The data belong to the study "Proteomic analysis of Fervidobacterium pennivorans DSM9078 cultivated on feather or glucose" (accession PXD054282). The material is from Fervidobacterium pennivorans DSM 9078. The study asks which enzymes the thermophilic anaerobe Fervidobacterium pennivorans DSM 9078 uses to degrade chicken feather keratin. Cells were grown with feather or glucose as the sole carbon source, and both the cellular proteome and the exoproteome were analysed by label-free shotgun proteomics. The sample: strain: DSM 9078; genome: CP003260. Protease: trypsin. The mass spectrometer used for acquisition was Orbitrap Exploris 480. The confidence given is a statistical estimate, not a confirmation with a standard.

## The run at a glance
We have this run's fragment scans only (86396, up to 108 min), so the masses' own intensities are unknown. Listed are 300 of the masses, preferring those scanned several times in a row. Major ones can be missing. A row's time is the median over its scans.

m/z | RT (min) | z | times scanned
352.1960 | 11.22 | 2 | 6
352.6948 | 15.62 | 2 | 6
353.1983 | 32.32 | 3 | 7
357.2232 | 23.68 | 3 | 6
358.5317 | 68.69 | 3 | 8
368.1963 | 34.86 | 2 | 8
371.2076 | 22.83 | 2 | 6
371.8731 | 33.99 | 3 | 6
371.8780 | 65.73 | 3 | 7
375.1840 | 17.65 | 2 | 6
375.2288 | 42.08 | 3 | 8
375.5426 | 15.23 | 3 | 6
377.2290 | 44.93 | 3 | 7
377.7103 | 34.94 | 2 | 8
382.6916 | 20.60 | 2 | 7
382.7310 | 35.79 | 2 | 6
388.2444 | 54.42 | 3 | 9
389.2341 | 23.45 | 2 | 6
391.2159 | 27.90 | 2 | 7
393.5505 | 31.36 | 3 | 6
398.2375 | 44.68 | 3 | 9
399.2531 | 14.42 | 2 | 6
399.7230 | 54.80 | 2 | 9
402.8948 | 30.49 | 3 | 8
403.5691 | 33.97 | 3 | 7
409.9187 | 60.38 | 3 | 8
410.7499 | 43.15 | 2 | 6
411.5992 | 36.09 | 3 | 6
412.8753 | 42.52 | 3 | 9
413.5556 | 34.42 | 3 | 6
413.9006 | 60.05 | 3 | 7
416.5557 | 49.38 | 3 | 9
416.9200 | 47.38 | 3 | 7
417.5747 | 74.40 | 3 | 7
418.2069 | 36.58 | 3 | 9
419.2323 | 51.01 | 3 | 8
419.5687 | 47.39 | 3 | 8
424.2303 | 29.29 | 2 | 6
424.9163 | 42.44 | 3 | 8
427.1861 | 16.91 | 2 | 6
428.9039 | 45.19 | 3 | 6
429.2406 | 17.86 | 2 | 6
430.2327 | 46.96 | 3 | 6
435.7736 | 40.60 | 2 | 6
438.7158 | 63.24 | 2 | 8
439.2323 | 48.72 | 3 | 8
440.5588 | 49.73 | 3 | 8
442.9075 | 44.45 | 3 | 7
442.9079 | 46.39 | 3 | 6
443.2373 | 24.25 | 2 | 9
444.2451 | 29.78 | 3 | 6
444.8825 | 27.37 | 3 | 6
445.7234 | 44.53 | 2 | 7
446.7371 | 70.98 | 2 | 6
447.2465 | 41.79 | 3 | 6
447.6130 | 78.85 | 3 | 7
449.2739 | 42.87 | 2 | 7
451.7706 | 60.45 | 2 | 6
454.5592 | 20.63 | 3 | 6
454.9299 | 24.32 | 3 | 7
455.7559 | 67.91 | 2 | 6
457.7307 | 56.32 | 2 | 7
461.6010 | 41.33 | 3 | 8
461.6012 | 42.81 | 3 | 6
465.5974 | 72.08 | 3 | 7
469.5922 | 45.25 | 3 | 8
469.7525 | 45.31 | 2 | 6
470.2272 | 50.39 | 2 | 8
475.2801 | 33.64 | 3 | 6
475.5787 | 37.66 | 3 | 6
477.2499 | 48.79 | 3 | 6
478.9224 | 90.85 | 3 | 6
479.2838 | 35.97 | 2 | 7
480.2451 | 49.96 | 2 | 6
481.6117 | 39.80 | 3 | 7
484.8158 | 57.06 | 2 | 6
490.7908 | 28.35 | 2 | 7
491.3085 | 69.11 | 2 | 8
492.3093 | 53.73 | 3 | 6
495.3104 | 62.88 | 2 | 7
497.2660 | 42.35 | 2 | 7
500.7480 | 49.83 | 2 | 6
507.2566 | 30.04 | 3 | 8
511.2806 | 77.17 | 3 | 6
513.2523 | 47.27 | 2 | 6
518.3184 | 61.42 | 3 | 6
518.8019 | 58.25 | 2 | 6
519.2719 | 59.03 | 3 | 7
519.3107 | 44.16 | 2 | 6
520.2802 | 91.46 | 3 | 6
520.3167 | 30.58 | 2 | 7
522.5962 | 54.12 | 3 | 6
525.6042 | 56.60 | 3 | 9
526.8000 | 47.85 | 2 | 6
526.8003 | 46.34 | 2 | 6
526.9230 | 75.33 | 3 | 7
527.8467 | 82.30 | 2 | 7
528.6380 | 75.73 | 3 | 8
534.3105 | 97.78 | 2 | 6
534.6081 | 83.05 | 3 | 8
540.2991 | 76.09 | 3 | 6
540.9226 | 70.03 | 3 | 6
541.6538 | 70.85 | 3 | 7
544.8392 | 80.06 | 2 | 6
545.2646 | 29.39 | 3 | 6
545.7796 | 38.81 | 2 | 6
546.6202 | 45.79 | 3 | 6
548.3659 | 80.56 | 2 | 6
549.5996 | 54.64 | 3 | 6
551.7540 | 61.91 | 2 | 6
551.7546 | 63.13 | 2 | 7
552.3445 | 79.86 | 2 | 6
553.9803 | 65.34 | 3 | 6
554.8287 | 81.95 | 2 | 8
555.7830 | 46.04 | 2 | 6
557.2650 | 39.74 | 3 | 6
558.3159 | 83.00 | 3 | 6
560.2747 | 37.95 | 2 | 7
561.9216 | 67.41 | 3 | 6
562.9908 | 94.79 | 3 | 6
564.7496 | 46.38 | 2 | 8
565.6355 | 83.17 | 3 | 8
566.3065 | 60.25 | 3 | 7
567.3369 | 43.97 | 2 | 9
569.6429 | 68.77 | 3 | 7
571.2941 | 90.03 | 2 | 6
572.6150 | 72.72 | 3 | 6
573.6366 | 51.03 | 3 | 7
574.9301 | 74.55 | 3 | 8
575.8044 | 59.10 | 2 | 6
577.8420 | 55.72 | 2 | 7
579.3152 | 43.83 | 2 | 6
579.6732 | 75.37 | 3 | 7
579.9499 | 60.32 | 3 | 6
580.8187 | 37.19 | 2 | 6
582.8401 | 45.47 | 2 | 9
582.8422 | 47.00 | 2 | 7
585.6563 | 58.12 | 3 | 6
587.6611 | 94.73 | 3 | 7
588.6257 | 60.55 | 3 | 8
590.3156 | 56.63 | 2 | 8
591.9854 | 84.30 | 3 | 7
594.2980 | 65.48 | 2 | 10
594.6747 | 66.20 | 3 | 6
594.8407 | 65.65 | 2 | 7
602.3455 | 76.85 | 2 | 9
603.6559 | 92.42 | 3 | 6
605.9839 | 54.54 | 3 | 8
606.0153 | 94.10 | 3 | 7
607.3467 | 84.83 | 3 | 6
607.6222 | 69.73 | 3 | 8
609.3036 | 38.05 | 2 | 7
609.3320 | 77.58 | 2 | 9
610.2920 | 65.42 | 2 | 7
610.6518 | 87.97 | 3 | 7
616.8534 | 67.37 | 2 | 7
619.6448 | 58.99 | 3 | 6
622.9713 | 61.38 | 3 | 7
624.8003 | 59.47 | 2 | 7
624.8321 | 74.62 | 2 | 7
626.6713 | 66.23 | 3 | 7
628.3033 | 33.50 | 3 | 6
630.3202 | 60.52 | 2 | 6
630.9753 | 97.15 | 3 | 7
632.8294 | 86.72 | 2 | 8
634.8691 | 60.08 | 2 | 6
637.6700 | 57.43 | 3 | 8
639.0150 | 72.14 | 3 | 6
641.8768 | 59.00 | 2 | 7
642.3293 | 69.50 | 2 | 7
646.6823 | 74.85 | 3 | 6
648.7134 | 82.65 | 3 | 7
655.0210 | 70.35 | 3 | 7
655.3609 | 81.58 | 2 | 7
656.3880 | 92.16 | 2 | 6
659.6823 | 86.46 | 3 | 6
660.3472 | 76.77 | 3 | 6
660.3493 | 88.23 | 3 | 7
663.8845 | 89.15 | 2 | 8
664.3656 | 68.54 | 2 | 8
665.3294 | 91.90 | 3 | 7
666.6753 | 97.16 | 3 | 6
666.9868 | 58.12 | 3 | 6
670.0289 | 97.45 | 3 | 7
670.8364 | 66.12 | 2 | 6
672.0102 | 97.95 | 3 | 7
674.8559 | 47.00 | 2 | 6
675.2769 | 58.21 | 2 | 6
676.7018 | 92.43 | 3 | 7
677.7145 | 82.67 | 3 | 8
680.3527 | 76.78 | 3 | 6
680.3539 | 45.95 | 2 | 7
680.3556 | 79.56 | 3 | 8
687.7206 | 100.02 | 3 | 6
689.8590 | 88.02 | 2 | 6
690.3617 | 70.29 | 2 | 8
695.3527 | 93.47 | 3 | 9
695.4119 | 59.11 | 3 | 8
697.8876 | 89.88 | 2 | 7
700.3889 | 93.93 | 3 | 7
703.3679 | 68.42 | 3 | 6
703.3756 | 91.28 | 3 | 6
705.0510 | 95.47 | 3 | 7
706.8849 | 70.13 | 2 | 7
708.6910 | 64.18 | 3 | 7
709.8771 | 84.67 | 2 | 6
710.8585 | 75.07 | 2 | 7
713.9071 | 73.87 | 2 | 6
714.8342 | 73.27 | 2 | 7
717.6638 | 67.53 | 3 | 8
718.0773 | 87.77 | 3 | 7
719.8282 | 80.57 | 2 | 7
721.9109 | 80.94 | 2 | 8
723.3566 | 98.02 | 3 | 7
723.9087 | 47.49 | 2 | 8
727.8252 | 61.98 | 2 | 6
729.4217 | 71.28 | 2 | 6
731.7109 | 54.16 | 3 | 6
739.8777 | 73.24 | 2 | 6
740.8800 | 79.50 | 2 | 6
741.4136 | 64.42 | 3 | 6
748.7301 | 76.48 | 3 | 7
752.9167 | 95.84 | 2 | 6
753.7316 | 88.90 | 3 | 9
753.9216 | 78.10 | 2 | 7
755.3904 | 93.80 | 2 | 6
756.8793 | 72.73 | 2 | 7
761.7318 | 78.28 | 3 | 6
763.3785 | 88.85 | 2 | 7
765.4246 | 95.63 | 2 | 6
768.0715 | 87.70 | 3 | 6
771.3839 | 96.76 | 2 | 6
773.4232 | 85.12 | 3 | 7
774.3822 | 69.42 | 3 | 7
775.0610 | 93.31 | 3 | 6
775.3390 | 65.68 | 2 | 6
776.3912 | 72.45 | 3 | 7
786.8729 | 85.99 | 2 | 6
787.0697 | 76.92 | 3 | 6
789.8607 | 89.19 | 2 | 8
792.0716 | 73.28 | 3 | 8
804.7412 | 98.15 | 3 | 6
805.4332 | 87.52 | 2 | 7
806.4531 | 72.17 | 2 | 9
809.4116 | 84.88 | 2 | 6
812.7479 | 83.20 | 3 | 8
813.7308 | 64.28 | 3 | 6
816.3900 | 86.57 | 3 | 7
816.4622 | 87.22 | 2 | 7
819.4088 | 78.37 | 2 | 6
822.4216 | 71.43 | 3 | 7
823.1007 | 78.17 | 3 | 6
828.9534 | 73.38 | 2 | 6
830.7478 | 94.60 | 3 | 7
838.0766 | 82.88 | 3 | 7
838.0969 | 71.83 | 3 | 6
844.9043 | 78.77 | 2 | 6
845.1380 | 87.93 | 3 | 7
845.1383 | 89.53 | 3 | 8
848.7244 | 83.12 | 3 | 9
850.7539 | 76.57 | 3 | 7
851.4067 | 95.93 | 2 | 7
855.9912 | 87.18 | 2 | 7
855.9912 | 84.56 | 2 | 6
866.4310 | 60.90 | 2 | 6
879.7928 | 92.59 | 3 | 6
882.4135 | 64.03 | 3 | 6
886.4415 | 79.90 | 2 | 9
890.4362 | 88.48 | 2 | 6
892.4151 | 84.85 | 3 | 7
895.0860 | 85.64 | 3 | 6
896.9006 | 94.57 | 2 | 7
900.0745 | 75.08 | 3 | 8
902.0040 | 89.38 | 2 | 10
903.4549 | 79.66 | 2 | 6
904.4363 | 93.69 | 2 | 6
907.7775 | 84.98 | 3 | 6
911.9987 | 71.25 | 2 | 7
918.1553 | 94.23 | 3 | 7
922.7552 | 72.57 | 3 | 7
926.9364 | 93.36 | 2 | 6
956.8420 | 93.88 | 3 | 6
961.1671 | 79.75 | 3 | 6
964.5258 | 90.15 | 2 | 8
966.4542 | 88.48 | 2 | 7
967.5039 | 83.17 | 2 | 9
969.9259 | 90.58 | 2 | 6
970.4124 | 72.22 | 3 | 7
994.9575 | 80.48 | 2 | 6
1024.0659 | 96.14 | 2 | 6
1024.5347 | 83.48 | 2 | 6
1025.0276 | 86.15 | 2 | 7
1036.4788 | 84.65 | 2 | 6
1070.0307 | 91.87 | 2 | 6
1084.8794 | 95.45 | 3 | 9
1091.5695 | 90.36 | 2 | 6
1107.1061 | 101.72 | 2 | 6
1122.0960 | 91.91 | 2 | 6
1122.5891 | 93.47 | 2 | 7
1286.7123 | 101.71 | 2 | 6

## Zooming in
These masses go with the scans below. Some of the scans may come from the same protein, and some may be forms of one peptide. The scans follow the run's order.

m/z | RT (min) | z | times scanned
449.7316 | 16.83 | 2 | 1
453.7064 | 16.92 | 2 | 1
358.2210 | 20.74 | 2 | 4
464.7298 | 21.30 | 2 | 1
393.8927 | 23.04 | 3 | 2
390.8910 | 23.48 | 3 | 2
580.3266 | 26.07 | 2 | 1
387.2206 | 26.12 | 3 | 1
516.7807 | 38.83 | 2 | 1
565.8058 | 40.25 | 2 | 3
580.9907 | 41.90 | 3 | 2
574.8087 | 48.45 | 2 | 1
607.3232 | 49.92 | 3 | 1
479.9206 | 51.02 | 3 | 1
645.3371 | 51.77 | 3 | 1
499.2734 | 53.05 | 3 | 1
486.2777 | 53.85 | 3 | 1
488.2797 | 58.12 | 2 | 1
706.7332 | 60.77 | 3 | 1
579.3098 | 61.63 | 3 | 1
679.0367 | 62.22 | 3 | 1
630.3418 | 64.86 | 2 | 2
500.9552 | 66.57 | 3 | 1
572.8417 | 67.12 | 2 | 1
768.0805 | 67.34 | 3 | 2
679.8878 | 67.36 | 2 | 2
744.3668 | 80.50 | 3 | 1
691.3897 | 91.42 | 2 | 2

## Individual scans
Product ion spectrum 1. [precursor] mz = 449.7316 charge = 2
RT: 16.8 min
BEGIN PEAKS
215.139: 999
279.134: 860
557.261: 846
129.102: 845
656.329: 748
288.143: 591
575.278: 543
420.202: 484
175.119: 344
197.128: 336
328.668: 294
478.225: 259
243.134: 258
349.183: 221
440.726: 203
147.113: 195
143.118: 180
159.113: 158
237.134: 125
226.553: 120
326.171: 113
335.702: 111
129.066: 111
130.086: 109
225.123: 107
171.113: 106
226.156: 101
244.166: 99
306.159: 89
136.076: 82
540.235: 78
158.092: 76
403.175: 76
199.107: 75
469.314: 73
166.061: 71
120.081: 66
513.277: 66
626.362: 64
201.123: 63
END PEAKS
Peptide call: EIVHNMR, near certain, 99%
From: CRISPR-associated protein, Cmr6 family (Ferpe_1532, H9UDK7)
Ions assigned: 175.12 (y1), 306.16 (y2), 420.20 (y3), 557.26 (y4), 279.13 (y4^2+), 656.33 (y5), 328.67 (y5^2+), 243.13 (b2), 158.09 (y1-17), 403.18 (y3-17), 540.24 (y4-17), 225.12 (b2-18), 215.14 (a2), 440.73 (precursor-18^2+), 237.13 (internal VH)

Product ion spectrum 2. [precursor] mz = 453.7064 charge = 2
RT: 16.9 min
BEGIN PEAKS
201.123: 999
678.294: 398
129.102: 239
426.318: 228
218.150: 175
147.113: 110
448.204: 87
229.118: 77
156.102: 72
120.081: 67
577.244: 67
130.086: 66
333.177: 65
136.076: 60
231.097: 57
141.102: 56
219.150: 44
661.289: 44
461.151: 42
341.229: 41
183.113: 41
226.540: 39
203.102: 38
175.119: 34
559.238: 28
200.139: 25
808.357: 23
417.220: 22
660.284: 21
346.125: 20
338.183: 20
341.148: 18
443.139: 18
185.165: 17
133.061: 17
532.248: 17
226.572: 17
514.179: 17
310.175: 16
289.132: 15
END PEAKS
Peptide call: DITEDDAK, near certain, 99%
From: Nucleic-acid-binding protein (Contains the HHH domain) (Ferpe_0325, H9UAC3)
Ions assigned: 147.11 (y1), 218.15 (y2), 333.18 (y3), 448.20 (y4), 577.24 (y5), 678.29 (y6), 229.12 (b2), 129.10 (y1-18), 130.09 (y1-17), 200.14 (y2-18), 559.24 (y5-18), 660.28 (y6-18), 201.12 (a2), 203.10 (internal TE-28), 231.10 (internal TE), 346.13 (internal TED), 461.15 (internal TEDD)

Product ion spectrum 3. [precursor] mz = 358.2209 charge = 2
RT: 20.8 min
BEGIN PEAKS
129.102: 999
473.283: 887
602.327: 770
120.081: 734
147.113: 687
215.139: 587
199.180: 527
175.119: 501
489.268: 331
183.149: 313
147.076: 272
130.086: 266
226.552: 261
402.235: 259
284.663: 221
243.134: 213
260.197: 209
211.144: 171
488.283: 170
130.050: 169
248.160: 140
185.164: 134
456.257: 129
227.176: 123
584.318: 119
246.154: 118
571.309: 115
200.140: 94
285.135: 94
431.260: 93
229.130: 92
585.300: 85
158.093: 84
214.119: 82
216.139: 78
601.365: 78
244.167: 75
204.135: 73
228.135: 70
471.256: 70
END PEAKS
Peptide call: LLSPGTK, very likely, 90%
From: Nucleic-acid-binding protein (Contains the HHH domain) (Ferpe_0325, H9UAC3)
Ions assigned: 147.11 (y1), 248.16 (y2), 402.24 (y4), 489.27 (y5), 227.18 (b2), 129.10 (y1-18), 130.09 (y1-17), 471.26 (y5-18), 199.18 (a2)

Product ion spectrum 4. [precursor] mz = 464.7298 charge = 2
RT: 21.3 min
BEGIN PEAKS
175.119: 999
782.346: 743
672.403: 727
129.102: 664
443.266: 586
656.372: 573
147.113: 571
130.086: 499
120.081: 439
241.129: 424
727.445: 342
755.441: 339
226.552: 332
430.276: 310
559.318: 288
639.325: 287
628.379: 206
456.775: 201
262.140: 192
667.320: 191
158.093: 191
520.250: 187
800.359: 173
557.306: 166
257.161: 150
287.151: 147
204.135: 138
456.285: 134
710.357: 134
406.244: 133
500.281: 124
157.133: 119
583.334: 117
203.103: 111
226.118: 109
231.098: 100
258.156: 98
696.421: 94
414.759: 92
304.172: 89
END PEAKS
Peptide call: FRESFDK, near certain, 99%
From: Nucleic-acid-binding protein (Contains the HHH domain) (Ferpe_0325, H9UAC3)
Ions assigned: 147.11 (y1), 262.14 (y2), 520.25 (b4), 667.32 (b5), 782.35 (b6), 129.10 (y1-18), 130.09 (y1-17), 287.15 (b2-17), 639.33 (a5), 120.08 (immonium F)
Looks chimeric with: TRLEGVVR, 2+, precursor 465.28. Ions: 175.12 (y1), 258.16 (b2), 430.28 (y4), 500.28 (b4), 557.31 (b5), 559.32 (y5), 656.37 (b6), 672.40 (y6), 755.44 (b7)

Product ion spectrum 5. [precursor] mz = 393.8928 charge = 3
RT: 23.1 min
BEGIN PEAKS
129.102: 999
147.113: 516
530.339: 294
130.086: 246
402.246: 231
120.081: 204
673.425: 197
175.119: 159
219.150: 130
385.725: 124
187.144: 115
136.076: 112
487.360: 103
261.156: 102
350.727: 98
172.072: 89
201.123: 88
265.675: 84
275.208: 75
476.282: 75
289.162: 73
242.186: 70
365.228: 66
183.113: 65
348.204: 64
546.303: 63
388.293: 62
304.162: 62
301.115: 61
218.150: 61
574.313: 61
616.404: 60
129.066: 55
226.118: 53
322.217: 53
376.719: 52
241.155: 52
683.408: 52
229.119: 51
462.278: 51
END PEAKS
Peptide call: IDHRPVPFAK, near certain, 99%
From: Nucleic-acid-binding protein (Contains the HHH domain) (Ferpe_0325, H9UAC3)
Ions assigned: 147.11 (y1), 218.15 (y2), 183.11 (y3^2+), 462.28 (y4), 476.28 (y8^2+), 229.12 (b2), 129.10 (y1-18), 130.09 (y1-17), 201.12 (a2), 120.08 (immonium F)

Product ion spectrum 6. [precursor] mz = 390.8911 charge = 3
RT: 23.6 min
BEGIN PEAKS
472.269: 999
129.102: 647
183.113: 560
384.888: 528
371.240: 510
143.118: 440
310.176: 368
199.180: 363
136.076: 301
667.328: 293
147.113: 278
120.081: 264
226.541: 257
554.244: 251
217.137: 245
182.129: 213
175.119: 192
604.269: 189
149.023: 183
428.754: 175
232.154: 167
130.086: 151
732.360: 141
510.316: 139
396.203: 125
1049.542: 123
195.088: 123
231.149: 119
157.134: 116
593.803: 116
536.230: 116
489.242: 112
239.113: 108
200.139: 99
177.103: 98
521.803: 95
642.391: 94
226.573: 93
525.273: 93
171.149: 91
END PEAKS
Peptide call: QVSDTIVRPR, near certain, 99%
From: Nucleic-acid-binding protein (Contains the HHH domain) (Ferpe_0325, H9UAC3)
Ions assigned: 175.12 (y1), 371.24 (y6^2+), 428.75 (y7^2+), 472.27 (y8^2+), 521.80 (y9^2+), 510.32 (y4-17), 200.14 (a2), 384.89 (precursor-18^3+)

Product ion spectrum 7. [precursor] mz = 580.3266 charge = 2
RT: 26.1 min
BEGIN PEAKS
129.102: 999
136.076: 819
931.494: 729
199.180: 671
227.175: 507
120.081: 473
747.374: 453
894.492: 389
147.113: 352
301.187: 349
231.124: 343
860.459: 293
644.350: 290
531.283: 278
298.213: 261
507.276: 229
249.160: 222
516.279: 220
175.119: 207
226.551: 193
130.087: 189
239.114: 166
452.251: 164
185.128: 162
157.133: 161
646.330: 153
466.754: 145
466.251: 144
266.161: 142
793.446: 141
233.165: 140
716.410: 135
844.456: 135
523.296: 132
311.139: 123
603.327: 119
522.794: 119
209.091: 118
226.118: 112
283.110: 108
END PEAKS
Peptide call: KHTLIDGTFK, near certain, 99%
From: CRISPR-associated protein, Cmr6 family (Ferpe_1532, H9UDK7)
Ions assigned: 147.11 (y1), 452.25 (y4), 793.45 (y7), 894.49 (y8), 516.28 (y9^2+), 266.16 (b2), 507.28 (b9^2+), 129.10 (y1-18), 130.09 (y1-17), 120.08 (immonium F)

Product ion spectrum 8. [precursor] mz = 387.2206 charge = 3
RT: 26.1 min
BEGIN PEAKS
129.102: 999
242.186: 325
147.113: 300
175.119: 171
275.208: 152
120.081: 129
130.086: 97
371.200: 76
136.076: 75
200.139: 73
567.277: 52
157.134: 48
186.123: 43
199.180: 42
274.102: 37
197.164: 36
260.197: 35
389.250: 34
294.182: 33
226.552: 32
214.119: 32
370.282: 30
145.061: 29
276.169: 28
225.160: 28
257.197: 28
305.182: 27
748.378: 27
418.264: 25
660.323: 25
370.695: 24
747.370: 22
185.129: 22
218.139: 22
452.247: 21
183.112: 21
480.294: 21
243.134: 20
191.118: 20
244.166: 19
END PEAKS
Peptide call: KHTLIDGTFK, near certain, 99%
From: CRISPR-associated protein, Cmr6 family (Ferpe_1532, H9UDK7)
Ions assigned: 147.11 (y1), 294.18 (y2), 452.25 (y4), 567.28 (y5), 480.29 (b4), 129.10 (y1-18), 130.09 (y1-17), 276.17 (y2-18), 120.08 (immonium F)

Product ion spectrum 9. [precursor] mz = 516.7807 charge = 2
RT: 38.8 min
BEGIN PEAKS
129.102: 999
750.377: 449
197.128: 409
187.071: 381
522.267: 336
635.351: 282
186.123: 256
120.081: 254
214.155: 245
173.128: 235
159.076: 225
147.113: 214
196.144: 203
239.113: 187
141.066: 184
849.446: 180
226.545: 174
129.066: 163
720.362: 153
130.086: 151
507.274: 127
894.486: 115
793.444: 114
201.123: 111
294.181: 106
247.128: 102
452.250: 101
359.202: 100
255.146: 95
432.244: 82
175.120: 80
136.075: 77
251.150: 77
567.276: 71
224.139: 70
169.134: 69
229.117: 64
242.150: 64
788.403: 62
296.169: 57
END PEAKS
Peptide call: HTLIDGTFK picked at isotope +1, near certain, 99%
From: CRISPR-associated protein, Cmr6 family (Ferpe_1532, H9UDK7)
Ions assigned: 147.11 (y1), 294.18 (y2), 452.25 (y4), 567.28 (y5), 793.44 (y7), 894.49 (y8), 239.11 (b2), 129.10 (y1-18), 130.09 (y1-17), 224.14 (b4-18^2+), 720.36 (b7-18), 507.27 (precursor-18^2+), 120.08 (immonium F)

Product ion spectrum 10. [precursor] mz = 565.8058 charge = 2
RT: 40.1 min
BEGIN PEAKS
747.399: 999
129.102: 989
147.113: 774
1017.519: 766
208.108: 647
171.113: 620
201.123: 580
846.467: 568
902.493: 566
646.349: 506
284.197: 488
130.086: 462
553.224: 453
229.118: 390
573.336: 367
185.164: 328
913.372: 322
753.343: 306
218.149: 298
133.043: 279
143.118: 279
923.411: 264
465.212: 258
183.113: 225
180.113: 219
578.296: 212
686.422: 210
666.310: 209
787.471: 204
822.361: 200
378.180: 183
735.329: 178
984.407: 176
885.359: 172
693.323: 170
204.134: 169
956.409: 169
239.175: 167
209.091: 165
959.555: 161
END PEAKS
Peptide call: IDDTINQAIK, near certain, 98%
From: CRISPR-associated protein, Cmr6 family (Ferpe_1532, H9UDK7)
Ions assigned: 147.11 (y1), 573.34 (y5), 686.42 (y6), 787.47 (y7), 902.49 (y8), 1017.52 (y9), 229.12 (b2), 129.10 (y1-18), 130.09 (y1-17), 201.12 (a2)

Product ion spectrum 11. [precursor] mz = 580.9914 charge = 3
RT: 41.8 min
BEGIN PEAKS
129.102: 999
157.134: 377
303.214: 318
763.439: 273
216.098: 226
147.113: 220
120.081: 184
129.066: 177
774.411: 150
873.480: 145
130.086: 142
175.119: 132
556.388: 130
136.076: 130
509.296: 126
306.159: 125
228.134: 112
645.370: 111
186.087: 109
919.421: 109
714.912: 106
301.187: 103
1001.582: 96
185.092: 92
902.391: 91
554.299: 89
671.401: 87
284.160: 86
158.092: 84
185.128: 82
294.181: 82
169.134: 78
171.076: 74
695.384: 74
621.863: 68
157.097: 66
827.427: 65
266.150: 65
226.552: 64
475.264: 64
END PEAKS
Peptide call: TNPSVLQKVEGIGDKR, near certain, 99%
From: Nucleic-acid-binding protein (Contains the HHH domain) (Ferpe_0325, H9UAC3)
Ions assigned: 175.12 (y1), 303.21 (y2), 475.26 (y4), 645.37 (y6), 774.41 (y7), 873.48 (y8), 1001.58 (y9), 621.86 (y11^2+), 671.40 (y12^2+), 714.91 (y13^2+), 763.44 (y14^2+), 509.30 (y14^3+), 216.10 (b2), 158.09 (y1-17), 228.13 (internal GIG), 266.15 (internal PSV-18), 284.16 (internal PSV)

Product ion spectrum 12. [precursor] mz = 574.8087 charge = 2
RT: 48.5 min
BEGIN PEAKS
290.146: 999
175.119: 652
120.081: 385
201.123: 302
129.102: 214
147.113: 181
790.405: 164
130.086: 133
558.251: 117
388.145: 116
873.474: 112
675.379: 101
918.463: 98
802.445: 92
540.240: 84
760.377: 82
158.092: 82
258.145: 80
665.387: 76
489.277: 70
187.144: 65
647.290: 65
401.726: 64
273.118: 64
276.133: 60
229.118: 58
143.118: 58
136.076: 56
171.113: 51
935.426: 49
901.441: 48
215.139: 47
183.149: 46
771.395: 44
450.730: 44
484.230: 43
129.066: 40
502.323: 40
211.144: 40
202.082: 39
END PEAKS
Peptide call: GAFAHYLLEK, near certain, 99%
From: CRISPR-associated protein, Cmr6 family (Ferpe_1532, H9UDK7)
Ions assigned: 147.11 (y1), 502.32 (y4), 665.39 (y5), 802.45 (y6), 401.73 (y6^2+), 129.07 (b2), 276.13 (b3), 484.23 (b5), 647.29 (b6), 760.38 (b7), 129.10 (y1-18), 130.09 (y1-17), 258.15 (y2-18), 120.08 (immonium F), 136.08 (immonium Y)
Looks chimeric with: DLQDSVNSIR, 2+, precursor 573.79. Ions: 175.12 (y1), 229.12 (b2), 489.28 (y4), 675.38 (y6), 790.41 (y7), 918.46 (y8)

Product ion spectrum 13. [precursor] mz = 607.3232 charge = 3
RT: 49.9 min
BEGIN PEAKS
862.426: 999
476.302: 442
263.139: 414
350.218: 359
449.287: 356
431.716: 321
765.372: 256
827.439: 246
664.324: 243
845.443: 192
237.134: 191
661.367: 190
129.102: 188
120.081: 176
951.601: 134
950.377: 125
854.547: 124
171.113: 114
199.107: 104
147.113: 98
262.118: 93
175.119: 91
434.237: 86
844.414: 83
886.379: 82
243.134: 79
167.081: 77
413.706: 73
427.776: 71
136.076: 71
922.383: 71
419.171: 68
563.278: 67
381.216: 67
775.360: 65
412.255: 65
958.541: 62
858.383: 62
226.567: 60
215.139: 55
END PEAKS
Peptide call: VHIVPDPSIPTTETGTR, near certain, 99%
From: Nucleic-acid-binding protein (Contains the HHH domain) (Ferpe_0325, H9UAC3)
Ions assigned: 175.12 (y1), 434.24 (y4), 563.28 (y5), 664.32 (y6), 765.37 (y7), 862.43 (y8), 431.72 (y8^2+), 237.13 (b2), 350.22 (b3), 449.29 (b4), 661.37 (b6), 845.44 (b8), 958.54 (b9), 844.41 (y8-18), 827.44 (b8-18), 171.11 (internal PT-28), 199.11 (internal PT)

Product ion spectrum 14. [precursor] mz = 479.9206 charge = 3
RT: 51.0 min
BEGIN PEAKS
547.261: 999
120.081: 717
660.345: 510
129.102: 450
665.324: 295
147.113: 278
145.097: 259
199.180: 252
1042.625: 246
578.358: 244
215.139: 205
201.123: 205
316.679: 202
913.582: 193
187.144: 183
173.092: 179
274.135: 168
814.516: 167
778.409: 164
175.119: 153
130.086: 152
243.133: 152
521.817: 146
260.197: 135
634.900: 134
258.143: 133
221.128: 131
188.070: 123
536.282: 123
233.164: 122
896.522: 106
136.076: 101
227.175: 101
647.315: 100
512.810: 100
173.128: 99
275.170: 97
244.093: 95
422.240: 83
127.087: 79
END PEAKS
Peptide call: FRQDIIENFQK, near certain, 99%
From: CRISPR-associated protein, Cmr6 family (Ferpe_1532, H9UDK7)
Ions assigned: 147.11 (y1), 275.17 (y2), 422.24 (y3), 536.28 (y4), 665.32 (y5), 778.41 (y6), 547.26 (b4), 274.14 (b4^2+), 660.35 (b5), 129.10 (y1-18), 130.09 (y1-17), 258.14 (y2-17), 647.32 (y5-18), 199.18 (internal II-28), 215.14 (internal IE-28), 227.18 (internal II), 243.13 (internal IE), 244.09 (internal QD), 120.08 (immonium F)

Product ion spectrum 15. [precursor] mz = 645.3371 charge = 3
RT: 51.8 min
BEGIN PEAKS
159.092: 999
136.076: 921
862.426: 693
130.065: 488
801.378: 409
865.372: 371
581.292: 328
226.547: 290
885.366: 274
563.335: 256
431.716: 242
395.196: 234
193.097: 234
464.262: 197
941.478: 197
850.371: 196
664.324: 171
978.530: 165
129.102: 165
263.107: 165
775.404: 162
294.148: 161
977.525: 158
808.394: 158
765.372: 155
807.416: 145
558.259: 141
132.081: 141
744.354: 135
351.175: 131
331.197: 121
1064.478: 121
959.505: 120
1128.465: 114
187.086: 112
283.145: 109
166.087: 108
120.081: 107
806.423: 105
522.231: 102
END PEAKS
Compared with scan 13, the neutral mass is about 114.04 Da heavier. The peaks in common include scan 13's y6, y7, y8 and y8^2+. Moved by the same mass: scan 13's b2 to 351.18 (b3 here), b3 to 464.26 (b4 here), b4 to 563.34 (b5 here), b6 to 775.40 (b7 here), b8 to 959.51 (b9 here).
Peptide call: NVHIVPDPSIPTTETGTR, very likely, 90%
From: Nucleic-acid-binding protein (Contains the HHH domain) (Ferpe_0325, H9UAC3)
Ions assigned: 664.32 (y6), 765.37 (y7), 862.43 (y8), 431.72 (y8^2+), 351.18 (b3), 464.26 (b4), 563.34 (b5), 775.40 (b7), 959.51 (b9), 941.48 (b9-18)

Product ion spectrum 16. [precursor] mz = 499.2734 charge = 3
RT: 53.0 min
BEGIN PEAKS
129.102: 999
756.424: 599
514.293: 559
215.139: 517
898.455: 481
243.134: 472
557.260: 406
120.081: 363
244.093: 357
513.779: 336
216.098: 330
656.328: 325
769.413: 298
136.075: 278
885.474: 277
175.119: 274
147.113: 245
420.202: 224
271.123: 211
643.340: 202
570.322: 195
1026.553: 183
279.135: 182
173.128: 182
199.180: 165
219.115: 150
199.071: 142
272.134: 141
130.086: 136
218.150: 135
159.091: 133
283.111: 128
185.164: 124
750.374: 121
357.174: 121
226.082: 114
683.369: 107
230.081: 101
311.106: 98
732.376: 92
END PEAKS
Relative to scan 1, this peptide measures about 597.35 Da heavier. Shared peaks include scan 1's y1, y3, y4, y4^2+ and y5.
Peptide call: NEIIKEIVHNMR, near certain, 99%
From: CRISPR-associated protein, Cmr6 family (Ferpe_1532, H9UDK7)
Ions assigned: 175.12 (y1), 420.20 (y3), 557.26 (y4), 279.14 (y4^2+), 656.33 (y5), 769.41 (y6), 898.46 (y7), 1026.55 (y8), 513.78 (y8^2+), 570.32 (y9^2+), 244.09 (b2), 357.17 (b3), 226.08 (b2-18), 216.10 (a2)

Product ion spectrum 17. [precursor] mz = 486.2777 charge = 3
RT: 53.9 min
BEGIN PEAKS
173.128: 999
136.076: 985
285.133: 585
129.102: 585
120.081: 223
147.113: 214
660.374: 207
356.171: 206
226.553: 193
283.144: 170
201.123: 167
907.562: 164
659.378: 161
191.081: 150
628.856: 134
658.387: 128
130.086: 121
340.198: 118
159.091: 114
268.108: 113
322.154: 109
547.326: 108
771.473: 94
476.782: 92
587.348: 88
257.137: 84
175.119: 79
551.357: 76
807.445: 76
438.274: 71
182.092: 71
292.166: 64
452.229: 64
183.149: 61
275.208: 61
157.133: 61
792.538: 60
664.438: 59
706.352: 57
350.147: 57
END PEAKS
Peptide call: SLYWDKIIYKK, near certain, 99%
From: CRISPR-associated protein, Cmr6 family (Ferpe_1532, H9UDK7)
Ions assigned: 147.11 (y1), 275.21 (y2), 438.27 (y3), 551.36 (y4), 664.44 (y5), 792.54 (y6), 907.56 (y7), 547.33 (y8^2+), 628.86 (y9^2+), 201.12 (b2), 129.10 (y1-18), 130.09 (y1-17), 173.13 (a2), 292.17 (internal YK), 322.15 (internal YW-28), 350.15 (internal YW), 136.08 (immonium Y), 159.09 (immonium W)

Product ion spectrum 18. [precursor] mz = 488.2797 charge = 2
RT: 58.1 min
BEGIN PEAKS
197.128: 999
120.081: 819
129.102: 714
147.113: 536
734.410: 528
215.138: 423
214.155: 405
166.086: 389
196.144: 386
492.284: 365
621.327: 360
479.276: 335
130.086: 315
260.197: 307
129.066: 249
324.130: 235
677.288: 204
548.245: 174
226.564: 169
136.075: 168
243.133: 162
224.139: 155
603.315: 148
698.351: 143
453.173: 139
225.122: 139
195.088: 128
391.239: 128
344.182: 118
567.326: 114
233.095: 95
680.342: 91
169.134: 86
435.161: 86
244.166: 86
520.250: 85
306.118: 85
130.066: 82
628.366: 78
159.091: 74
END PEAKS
Peptide call: QILETMLK, near certain, 99%
From: Nucleic-acid-binding protein (Contains the HHH domain) (Ferpe_0325, H9UAC3)
Ions assigned: 147.11 (y1), 260.20 (y2), 391.24 (y3), 492.28 (y4), 621.33 (y5), 734.41 (y6), 129.10 (y1-18), 130.09 (y1-17), 603.32 (y5-18), 224.14 (b2-18), 225.12 (b2-17), 698.35 (b6-18), 214.16 (a2), 479.28 (precursor-18^2+), 344.18 (internal LET)

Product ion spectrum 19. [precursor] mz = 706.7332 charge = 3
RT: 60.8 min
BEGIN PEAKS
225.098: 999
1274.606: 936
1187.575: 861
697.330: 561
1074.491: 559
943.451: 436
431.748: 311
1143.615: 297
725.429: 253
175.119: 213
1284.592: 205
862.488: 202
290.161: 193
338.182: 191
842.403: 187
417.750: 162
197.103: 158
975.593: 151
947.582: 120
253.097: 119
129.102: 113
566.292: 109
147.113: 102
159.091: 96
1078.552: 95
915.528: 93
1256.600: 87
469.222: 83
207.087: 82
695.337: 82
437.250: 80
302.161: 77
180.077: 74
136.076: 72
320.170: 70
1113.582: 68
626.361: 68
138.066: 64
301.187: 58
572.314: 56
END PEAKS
Peptide call: ILRNEVHIPMNISQNVIK, very likely, 90%
From: Nucleic-acid-binding protein (Contains the HHH domain) (Ferpe_0325, H9UAC3)
Ions assigned: 147.11 (y1), 301.19 (y5^2+), 915.53 (y8), 1143.62 (y10), 572.31 (y10^2+), 626.36 (b5), 725.43 (b6), 862.49 (b7), 431.75 (b7^2+), 129.10 (y1-18)
Looks chimeric with: HSLMTFEEYVR, 2+, precursor 706.34. Ions: 175.12 (y1), 225.10 (b2), 338.18 (b3), 437.25 (y3), 469.22 (b4), 566.29 (y4), 695.34 (y5), 842.40 (y6), 943.45 (y7), 1074.49 (y8), 1187.58 (y9), 1274.61 (y10)

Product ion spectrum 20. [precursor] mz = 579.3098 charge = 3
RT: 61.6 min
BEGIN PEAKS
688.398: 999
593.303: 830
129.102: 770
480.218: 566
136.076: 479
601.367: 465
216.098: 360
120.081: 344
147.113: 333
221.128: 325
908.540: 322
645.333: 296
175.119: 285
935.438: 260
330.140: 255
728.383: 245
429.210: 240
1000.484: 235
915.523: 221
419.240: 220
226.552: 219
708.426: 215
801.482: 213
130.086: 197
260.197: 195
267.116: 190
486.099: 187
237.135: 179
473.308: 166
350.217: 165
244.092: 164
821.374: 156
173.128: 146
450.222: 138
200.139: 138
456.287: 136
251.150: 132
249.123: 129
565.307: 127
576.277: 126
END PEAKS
Against scan 19, this peptide measures about 382.27 Da lighter. The peaks in common include that scan's y1 and y8. Shifted by that mass: that scan's b5 to 244.09 (b2 here), b7 to 480.22 (b4 here).
Peptide call: NEVHIPMNISQNVIK, near certain, 99%
From: Nucleic-acid-binding protein (Contains the HHH domain) (Ferpe_0325, H9UAC3)
Ions assigned: 147.11 (y1), 260.20 (y2), 473.31 (y4), 601.37 (y5), 688.40 (y6), 801.48 (y7), 915.52 (y8), 244.09 (b2), 480.22 (b4), 593.30 (b5), 935.44 (b8), 129.10 (y1-18), 130.09 (y1-17), 576.28 (b5-17), 216.10 (a2), 565.31 (a5), 237.14 (internal VH), 251.15 (internal HI), 330.14 (internal SQN), 350.22 (internal VHI), 429.21 (internal SQNV)

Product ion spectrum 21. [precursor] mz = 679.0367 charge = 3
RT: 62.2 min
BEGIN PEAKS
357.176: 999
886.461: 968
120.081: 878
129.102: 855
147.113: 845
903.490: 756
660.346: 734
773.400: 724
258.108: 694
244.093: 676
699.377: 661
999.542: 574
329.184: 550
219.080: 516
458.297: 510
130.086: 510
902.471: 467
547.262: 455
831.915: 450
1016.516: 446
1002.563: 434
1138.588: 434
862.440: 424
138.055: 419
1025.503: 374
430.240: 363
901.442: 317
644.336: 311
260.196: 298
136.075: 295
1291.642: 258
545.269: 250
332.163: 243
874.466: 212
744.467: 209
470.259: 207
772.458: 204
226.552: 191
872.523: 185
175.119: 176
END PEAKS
Relative to scan 14, the neutral mass is about 597.35 Da heavier. The peaks in common include scan 14's b4, b5 and y1. Shifted by that mass: scan 14's y2 to 872.52 (y7 here).
Peptide call: FRQDIIENFQKNEIIK, near certain, 99%
From: CRISPR-associated protein, Cmr6 family (Ferpe_1532, H9UDK7)
Ions assigned: 147.11 (y1), 260.20 (y2), 744.47 (y6), 872.52 (y7), 547.26 (b4), 660.35 (b5), 902.47 (b7), 1016.52 (b8), 1291.64 (b10), 831.92 (b13^2+), 129.10 (y1-18), 130.09 (y1-17), 1002.56 (y8-17), 357.18 (internal QDI), 470.26 (internal QDII), 120.08 (immonium F)

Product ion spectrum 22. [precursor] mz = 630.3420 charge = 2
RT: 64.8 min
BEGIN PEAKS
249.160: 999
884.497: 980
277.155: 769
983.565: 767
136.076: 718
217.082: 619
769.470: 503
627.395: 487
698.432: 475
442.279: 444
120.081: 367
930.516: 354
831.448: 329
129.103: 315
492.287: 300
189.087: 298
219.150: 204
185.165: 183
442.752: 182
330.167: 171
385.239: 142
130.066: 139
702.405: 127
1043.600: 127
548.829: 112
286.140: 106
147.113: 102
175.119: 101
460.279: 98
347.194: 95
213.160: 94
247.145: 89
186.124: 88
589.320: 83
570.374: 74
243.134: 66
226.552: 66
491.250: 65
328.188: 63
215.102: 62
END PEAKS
Peptide call: SEIVELELAEK, near certain, 99%
From: Nucleic-acid-binding protein (Contains the HHH domain) (Ferpe_0325, H9UAC3)
Ions assigned: 147.11 (y1), 347.19 (y3), 460.28 (y4), 589.32 (y5), 702.41 (y6), 831.45 (y7), 930.52 (y8), 1043.60 (y9), 217.08 (b2), 330.17 (b3), 129.10 (y1-18), 189.09 (a2)

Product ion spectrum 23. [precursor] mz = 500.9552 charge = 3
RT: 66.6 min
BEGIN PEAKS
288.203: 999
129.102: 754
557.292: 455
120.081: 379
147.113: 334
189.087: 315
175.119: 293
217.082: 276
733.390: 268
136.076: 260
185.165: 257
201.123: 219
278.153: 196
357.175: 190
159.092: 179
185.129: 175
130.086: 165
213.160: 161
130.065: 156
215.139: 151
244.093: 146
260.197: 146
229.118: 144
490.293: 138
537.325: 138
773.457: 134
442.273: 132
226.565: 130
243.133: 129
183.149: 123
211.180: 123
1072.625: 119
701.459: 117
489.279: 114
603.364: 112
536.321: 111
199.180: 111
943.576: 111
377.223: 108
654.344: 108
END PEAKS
Compared with scan 22, the neutral mass is about 241.17 Da heavier. The peaks in common include scan 22's b2 and y1. Moved by the same mass: scan 22's y4 to 701.46 (y6 here), y6 to 943.58 (y8 here), y7 to 1072.63 (y9 here).
Peptide call: SEIVELELAEKIK, near certain, 99%
From: Nucleic-acid-binding protein (Contains the HHH domain) (Ferpe_0325, H9UAC3)
Ions assigned: 147.11 (y1), 260.20 (y2), 701.46 (y6), 943.58 (y8), 1072.63 (y9), 217.08 (b2), 129.10 (y1-18), 130.09 (y1-17), 189.09 (a2)

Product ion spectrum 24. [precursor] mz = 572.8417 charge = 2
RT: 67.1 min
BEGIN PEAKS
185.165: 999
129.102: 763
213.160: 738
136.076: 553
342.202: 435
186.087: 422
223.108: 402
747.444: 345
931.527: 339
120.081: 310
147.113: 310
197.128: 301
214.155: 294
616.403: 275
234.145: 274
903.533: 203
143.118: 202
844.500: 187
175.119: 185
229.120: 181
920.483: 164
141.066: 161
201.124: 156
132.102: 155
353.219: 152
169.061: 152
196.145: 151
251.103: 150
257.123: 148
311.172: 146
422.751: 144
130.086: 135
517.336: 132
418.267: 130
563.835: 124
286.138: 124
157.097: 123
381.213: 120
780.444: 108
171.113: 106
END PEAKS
Peptide call: QLGVMVVAISK, near certain, 99%
From: Nucleic-acid-binding protein (Contains the HHH domain) (Ferpe_0325, H9UAC3)
Ions assigned: 147.11 (y1), 234.15 (y2), 418.27 (y4), 517.34 (y5), 616.40 (y6), 747.44 (y7), 903.53 (y9), 129.10 (y1-18), 130.09 (y1-17), 381.21 (b4-17), 780.44 (b8-18), 214.16 (a2), 563.84 (precursor-18^2+)

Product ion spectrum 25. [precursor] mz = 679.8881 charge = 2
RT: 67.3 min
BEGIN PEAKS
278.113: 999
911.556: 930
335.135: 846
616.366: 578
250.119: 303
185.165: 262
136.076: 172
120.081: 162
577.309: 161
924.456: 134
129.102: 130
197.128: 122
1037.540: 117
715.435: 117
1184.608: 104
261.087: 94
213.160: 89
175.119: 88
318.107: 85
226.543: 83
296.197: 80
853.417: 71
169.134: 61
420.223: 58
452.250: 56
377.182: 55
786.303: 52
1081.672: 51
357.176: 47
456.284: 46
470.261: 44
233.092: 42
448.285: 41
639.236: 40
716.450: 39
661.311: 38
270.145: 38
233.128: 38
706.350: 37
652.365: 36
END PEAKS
Peptide call: NYGIPVVPATSIK, near certain, 99%
From: CRISPR-associated protein, Cmr6 family (Ferpe_1532, H9UDK7)
Ions assigned: 616.37 (y6), 715.44 (y7), 911.56 (y9), 456.28 (y9^2+), 278.11 (b2), 335.14 (b3), 129.10 (y1-18), 261.09 (b2-17), 318.11 (b3-17), 250.12 (a2), 169.13 (internal PV-28), 197.13 (internal PV), 270.15 (internal PAT), 296.20 (internal PVV), 357.18 (internal PATS), 470.26 (internal PATSI), 136.08 (immonium Y)
Looks chimeric with: IVEENEHFIAFEPYAAR, 3+, precursor 679.00. Ions: 175.12 (y1), 213.16 (b2), 577.31 (y5), 706.35 (y6), 853.42 (y7), 924.46 (y8), 1037.54 (y9), 1184.61 (y10)

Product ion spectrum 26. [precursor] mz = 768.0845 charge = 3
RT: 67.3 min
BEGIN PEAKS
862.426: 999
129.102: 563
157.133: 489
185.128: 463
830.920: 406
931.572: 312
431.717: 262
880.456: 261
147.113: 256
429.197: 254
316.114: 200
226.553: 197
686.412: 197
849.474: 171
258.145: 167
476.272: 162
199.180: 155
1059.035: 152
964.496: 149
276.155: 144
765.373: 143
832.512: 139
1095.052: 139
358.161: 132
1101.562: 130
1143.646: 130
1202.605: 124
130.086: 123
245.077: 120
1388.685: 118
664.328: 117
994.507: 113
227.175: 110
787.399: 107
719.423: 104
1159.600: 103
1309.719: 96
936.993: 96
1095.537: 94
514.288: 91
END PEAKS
Compared with scan 15, the neutral mass is about 368.24 Da heavier. The peaks in common include scan 15's y6, y7, y8 and y8^2+. Shifted by that mass: that scan's b3 to 719.42 (b7 here), b4 to 832.51 (b8 here), b5 to 931.57 (b9 here), b7 to 1143.65 (b11 here).
Peptide call: ILAANVHIVPDPSIPTTETGTR, very likely, 90%
From: Nucleic-acid-binding protein (Contains the HHH domain) (Ferpe_0325, H9UAC3)
Ions assigned: 664.33 (y6), 765.37 (y7), 862.43 (y8), 431.72 (y8^2+), 1159.60 (y11), 227.18 (b2), 719.42 (b7), 832.51 (b8), 931.57 (b9), 1143.65 (b11), 994.51 (y19-17^2+), 1309.72 (b13-18), 199.18 (a2)
Looks chimeric with: LAEDLVSGKWTHDYPITVEK, 3+, precursor 767.73. Ions: 147.11 (y1), 185.13 (b2), 276.16 (y2), 429.20 (b4), 476.27 (y4), 686.41 (y6), 849.47 (y7), 964.50 (y8), 1101.56 (y9), 1202.61 (y10), 1388.69 (y11)

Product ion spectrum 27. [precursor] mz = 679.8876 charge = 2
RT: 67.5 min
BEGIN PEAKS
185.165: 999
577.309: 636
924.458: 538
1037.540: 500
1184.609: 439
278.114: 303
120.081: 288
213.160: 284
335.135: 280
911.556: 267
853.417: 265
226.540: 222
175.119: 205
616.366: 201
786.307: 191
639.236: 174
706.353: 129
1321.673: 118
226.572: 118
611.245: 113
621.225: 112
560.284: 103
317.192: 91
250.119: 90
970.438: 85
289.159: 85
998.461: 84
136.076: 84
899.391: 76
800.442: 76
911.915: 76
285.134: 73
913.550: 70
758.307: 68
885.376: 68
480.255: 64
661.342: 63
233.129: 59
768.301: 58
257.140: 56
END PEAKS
Same precursor as scan 25 and at about the same time. The peaks in common include that scan's b2, b3, y6 and y9.
Peptide call: NYGIPVVPATSIK, likely, 65%
From: CRISPR-associated protein, Cmr6 family (Ferpe_1532, H9UDK7), if the peptide is right
Ions assigned: 616.37 (y6), 911.56 (y9), 278.11 (b2), 335.14 (b3), 250.12 (a2), 136.08 (immonium Y)

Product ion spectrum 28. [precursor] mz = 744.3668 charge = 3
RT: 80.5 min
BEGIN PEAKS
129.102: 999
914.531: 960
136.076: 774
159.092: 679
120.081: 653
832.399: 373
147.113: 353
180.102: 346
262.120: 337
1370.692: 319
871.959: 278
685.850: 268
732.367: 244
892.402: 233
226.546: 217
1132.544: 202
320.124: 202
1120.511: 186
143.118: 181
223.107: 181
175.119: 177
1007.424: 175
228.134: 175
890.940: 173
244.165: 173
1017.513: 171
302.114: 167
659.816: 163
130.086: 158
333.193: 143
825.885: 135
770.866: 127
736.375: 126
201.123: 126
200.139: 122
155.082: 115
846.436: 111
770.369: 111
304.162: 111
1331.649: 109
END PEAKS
Peptide call: YSSILQSGFKLDC[Carbamidomethyl]PFSPER, very likely, 90%
From: Nucleic-acid-binding protein (Contains the HHH domain) (Ferpe_0325, H9UAC3)
Ions assigned: 175.12 (y1), 304.16 (y2), 732.37 (y6), 892.40 (y7), 1007.42 (y8), 1120.51 (y9), 770.37 (y13^2+), 890.94 (y15^2+), 825.89 (y14-17^2+), 320.12 (b3-18), 223.11 (a2), 333.19 (internal GFK), 120.08 (immonium F), 136.08 (immonium Y), 770.87 (y13^2+ iso1)

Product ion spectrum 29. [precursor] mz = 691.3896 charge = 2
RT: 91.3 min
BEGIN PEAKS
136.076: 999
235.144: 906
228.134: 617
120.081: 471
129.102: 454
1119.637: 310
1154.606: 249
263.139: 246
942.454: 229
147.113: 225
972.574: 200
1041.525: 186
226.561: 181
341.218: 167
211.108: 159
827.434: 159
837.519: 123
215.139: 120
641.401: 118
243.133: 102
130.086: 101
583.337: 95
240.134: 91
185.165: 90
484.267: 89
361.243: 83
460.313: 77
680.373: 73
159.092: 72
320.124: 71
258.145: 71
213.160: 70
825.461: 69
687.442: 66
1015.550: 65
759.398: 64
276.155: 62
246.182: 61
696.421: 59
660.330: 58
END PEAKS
Peptide call: YVFGDINLVLTK, near certain, 99%
From: Nucleic-acid-binding protein (Contains the HHH domain) (Ferpe_0325, H9UAC3)
Ions assigned: 147.11 (y1), 361.24 (y3), 460.31 (y4), 687.44 (y6), 972.57 (y9), 1119.64 (y10), 263.14 (b2), 129.10 (y1-18), 130.09 (y1-17), 235.14 (a2), 185.17 (internal LV-28), 213.16 (internal LV), 215.14 (internal LT), 320.12 (internal FGD), 120.08 (immonium F), 136.08 (immonium Y)
Looks chimeric with: VQLVDFGTFEVK, 2+, precursor 691.37. Ions: 228.13 (b2), 246.18 (y2), 341.22 (b3), 759.40 (b7), 827.43 (y7), 942.45 (y8), 1041.53 (y9), 1154.61 (y10)

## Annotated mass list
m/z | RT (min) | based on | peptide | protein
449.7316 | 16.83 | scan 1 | EIVHNMR | CRISPR-associated protein, Cmr6 family (H9UDK7)
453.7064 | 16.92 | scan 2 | DITEDDAK | Nucleic-acid-binding protein (Contains the HHH domain) (H9UAC3)
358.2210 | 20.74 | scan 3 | LLSPGTK | Nucleic-acid-binding protein (Contains the HHH domain) (H9UAC3)
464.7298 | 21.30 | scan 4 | FRESFDK | Nucleic-acid-binding protein (Contains the HHH domain) (H9UAC3)
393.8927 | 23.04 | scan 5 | IDHRPVPFAK | Nucleic-acid-binding protein (Contains the HHH domain) (H9UAC3)
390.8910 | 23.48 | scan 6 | QVSDTIVRPR | Nucleic-acid-binding protein (Contains the HHH domain) (H9UAC3)
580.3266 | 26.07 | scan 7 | KHTLIDGTFK | CRISPR-associated protein, Cmr6 family (H9UDK7)
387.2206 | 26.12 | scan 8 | KHTLIDGTFK | CRISPR-associated protein, Cmr6 family (H9UDK7)
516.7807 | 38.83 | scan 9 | HTLIDGTFK picked at isotope +1 | CRISPR-associated protein, Cmr6 family (H9UDK7)
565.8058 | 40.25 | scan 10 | IDDTINQAIK | CRISPR-associated protein, Cmr6 family (H9UDK7)
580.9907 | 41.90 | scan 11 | TNPSVLQKVEGIGDKR | Nucleic-acid-binding protein (Contains the HHH domain) (H9UAC3)
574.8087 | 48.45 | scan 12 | GAFAHYLLEK | CRISPR-associated protein, Cmr6 family (H9UDK7)
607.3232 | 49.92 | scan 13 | VHIVPDPSIPTTETGTR | Nucleic-acid-binding protein (Contains the HHH domain) (H9UAC3)
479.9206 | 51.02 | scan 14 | FRQDIIENFQK | CRISPR-associated protein, Cmr6 family (H9UDK7)
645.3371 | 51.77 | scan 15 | NVHIVPDPSIPTTETGTR | Nucleic-acid-binding protein (Contains the HHH domain) (H9UAC3)
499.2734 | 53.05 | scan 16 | NEIIKEIVHNMR | CRISPR-associated protein, Cmr6 family (H9UDK7)
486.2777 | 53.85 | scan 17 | SLYWDKIIYKK | CRISPR-associated protein, Cmr6 family (H9UDK7)
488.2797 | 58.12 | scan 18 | QILETMLK | Nucleic-acid-binding protein (Contains the HHH domain) (H9UAC3)
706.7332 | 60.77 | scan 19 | ILRNEVHIPMNISQNVIK | Nucleic-acid-binding protein (Contains the HHH domain) (H9UAC3)
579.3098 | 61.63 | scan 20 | NEVHIPMNISQNVIK | Nucleic-acid-binding protein (Contains the HHH domain) (H9UAC3)
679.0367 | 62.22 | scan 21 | FRQDIIENFQKNEIIK | CRISPR-associated protein, Cmr6 family (H9UDK7)
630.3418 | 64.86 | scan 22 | SEIVELELAEK | Nucleic-acid-binding protein (Contains the HHH domain) (H9UAC3)
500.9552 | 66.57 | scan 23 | SEIVELELAEKIK | Nucleic-acid-binding protein (Contains the HHH domain) (H9UAC3)
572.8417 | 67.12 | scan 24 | QLGVMVVAISK | Nucleic-acid-binding protein (Contains the HHH domain) (H9UAC3)
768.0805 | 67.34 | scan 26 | ILAANVHIVPDPSIPTTETGTR | Nucleic-acid-binding protein (Contains the HHH domain) (H9UAC3)
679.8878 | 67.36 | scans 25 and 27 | NYGIPVVPATSIK | CRISPR-associated protein, Cmr6 family (H9UDK7)
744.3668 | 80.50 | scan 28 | YSSILQSGFKLDC[Carbamidomethyl]PFSPER | Nucleic-acid-binding protein (Contains the HHH domain) (H9UAC3)
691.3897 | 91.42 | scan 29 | YVFGDINLVLTK | Nucleic-acid-binding protein (Contains the HHH domain) (H9UAC3)

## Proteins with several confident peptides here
- Scans 1, 7, 8, 9, 10, 12, 14, 16, 17, 21 and 25: 10 peptides of CRISPR-associated protein, Cmr6 family (Ferpe_1532, H9UDK7). These scans cover residues 18-61, 77-86 and 110-132 of its 265 residues. Scan 27 may belong here too.
- Scans 2, 3, 4, 5, 6, 11, 13, 15, 18, 19, 20, 22, 23, 24, 26, 28 and 29: 17 peptides of Nucleic-acid-binding protein (Contains the HHH domain) (Ferpe_0325, H9UAC3). These scans cover residues 2-21, 49-67, 87-108, 118-128, 142-153, 164-170, 246-271, 282-291, 295-312 and 323-338 of its 354 residues.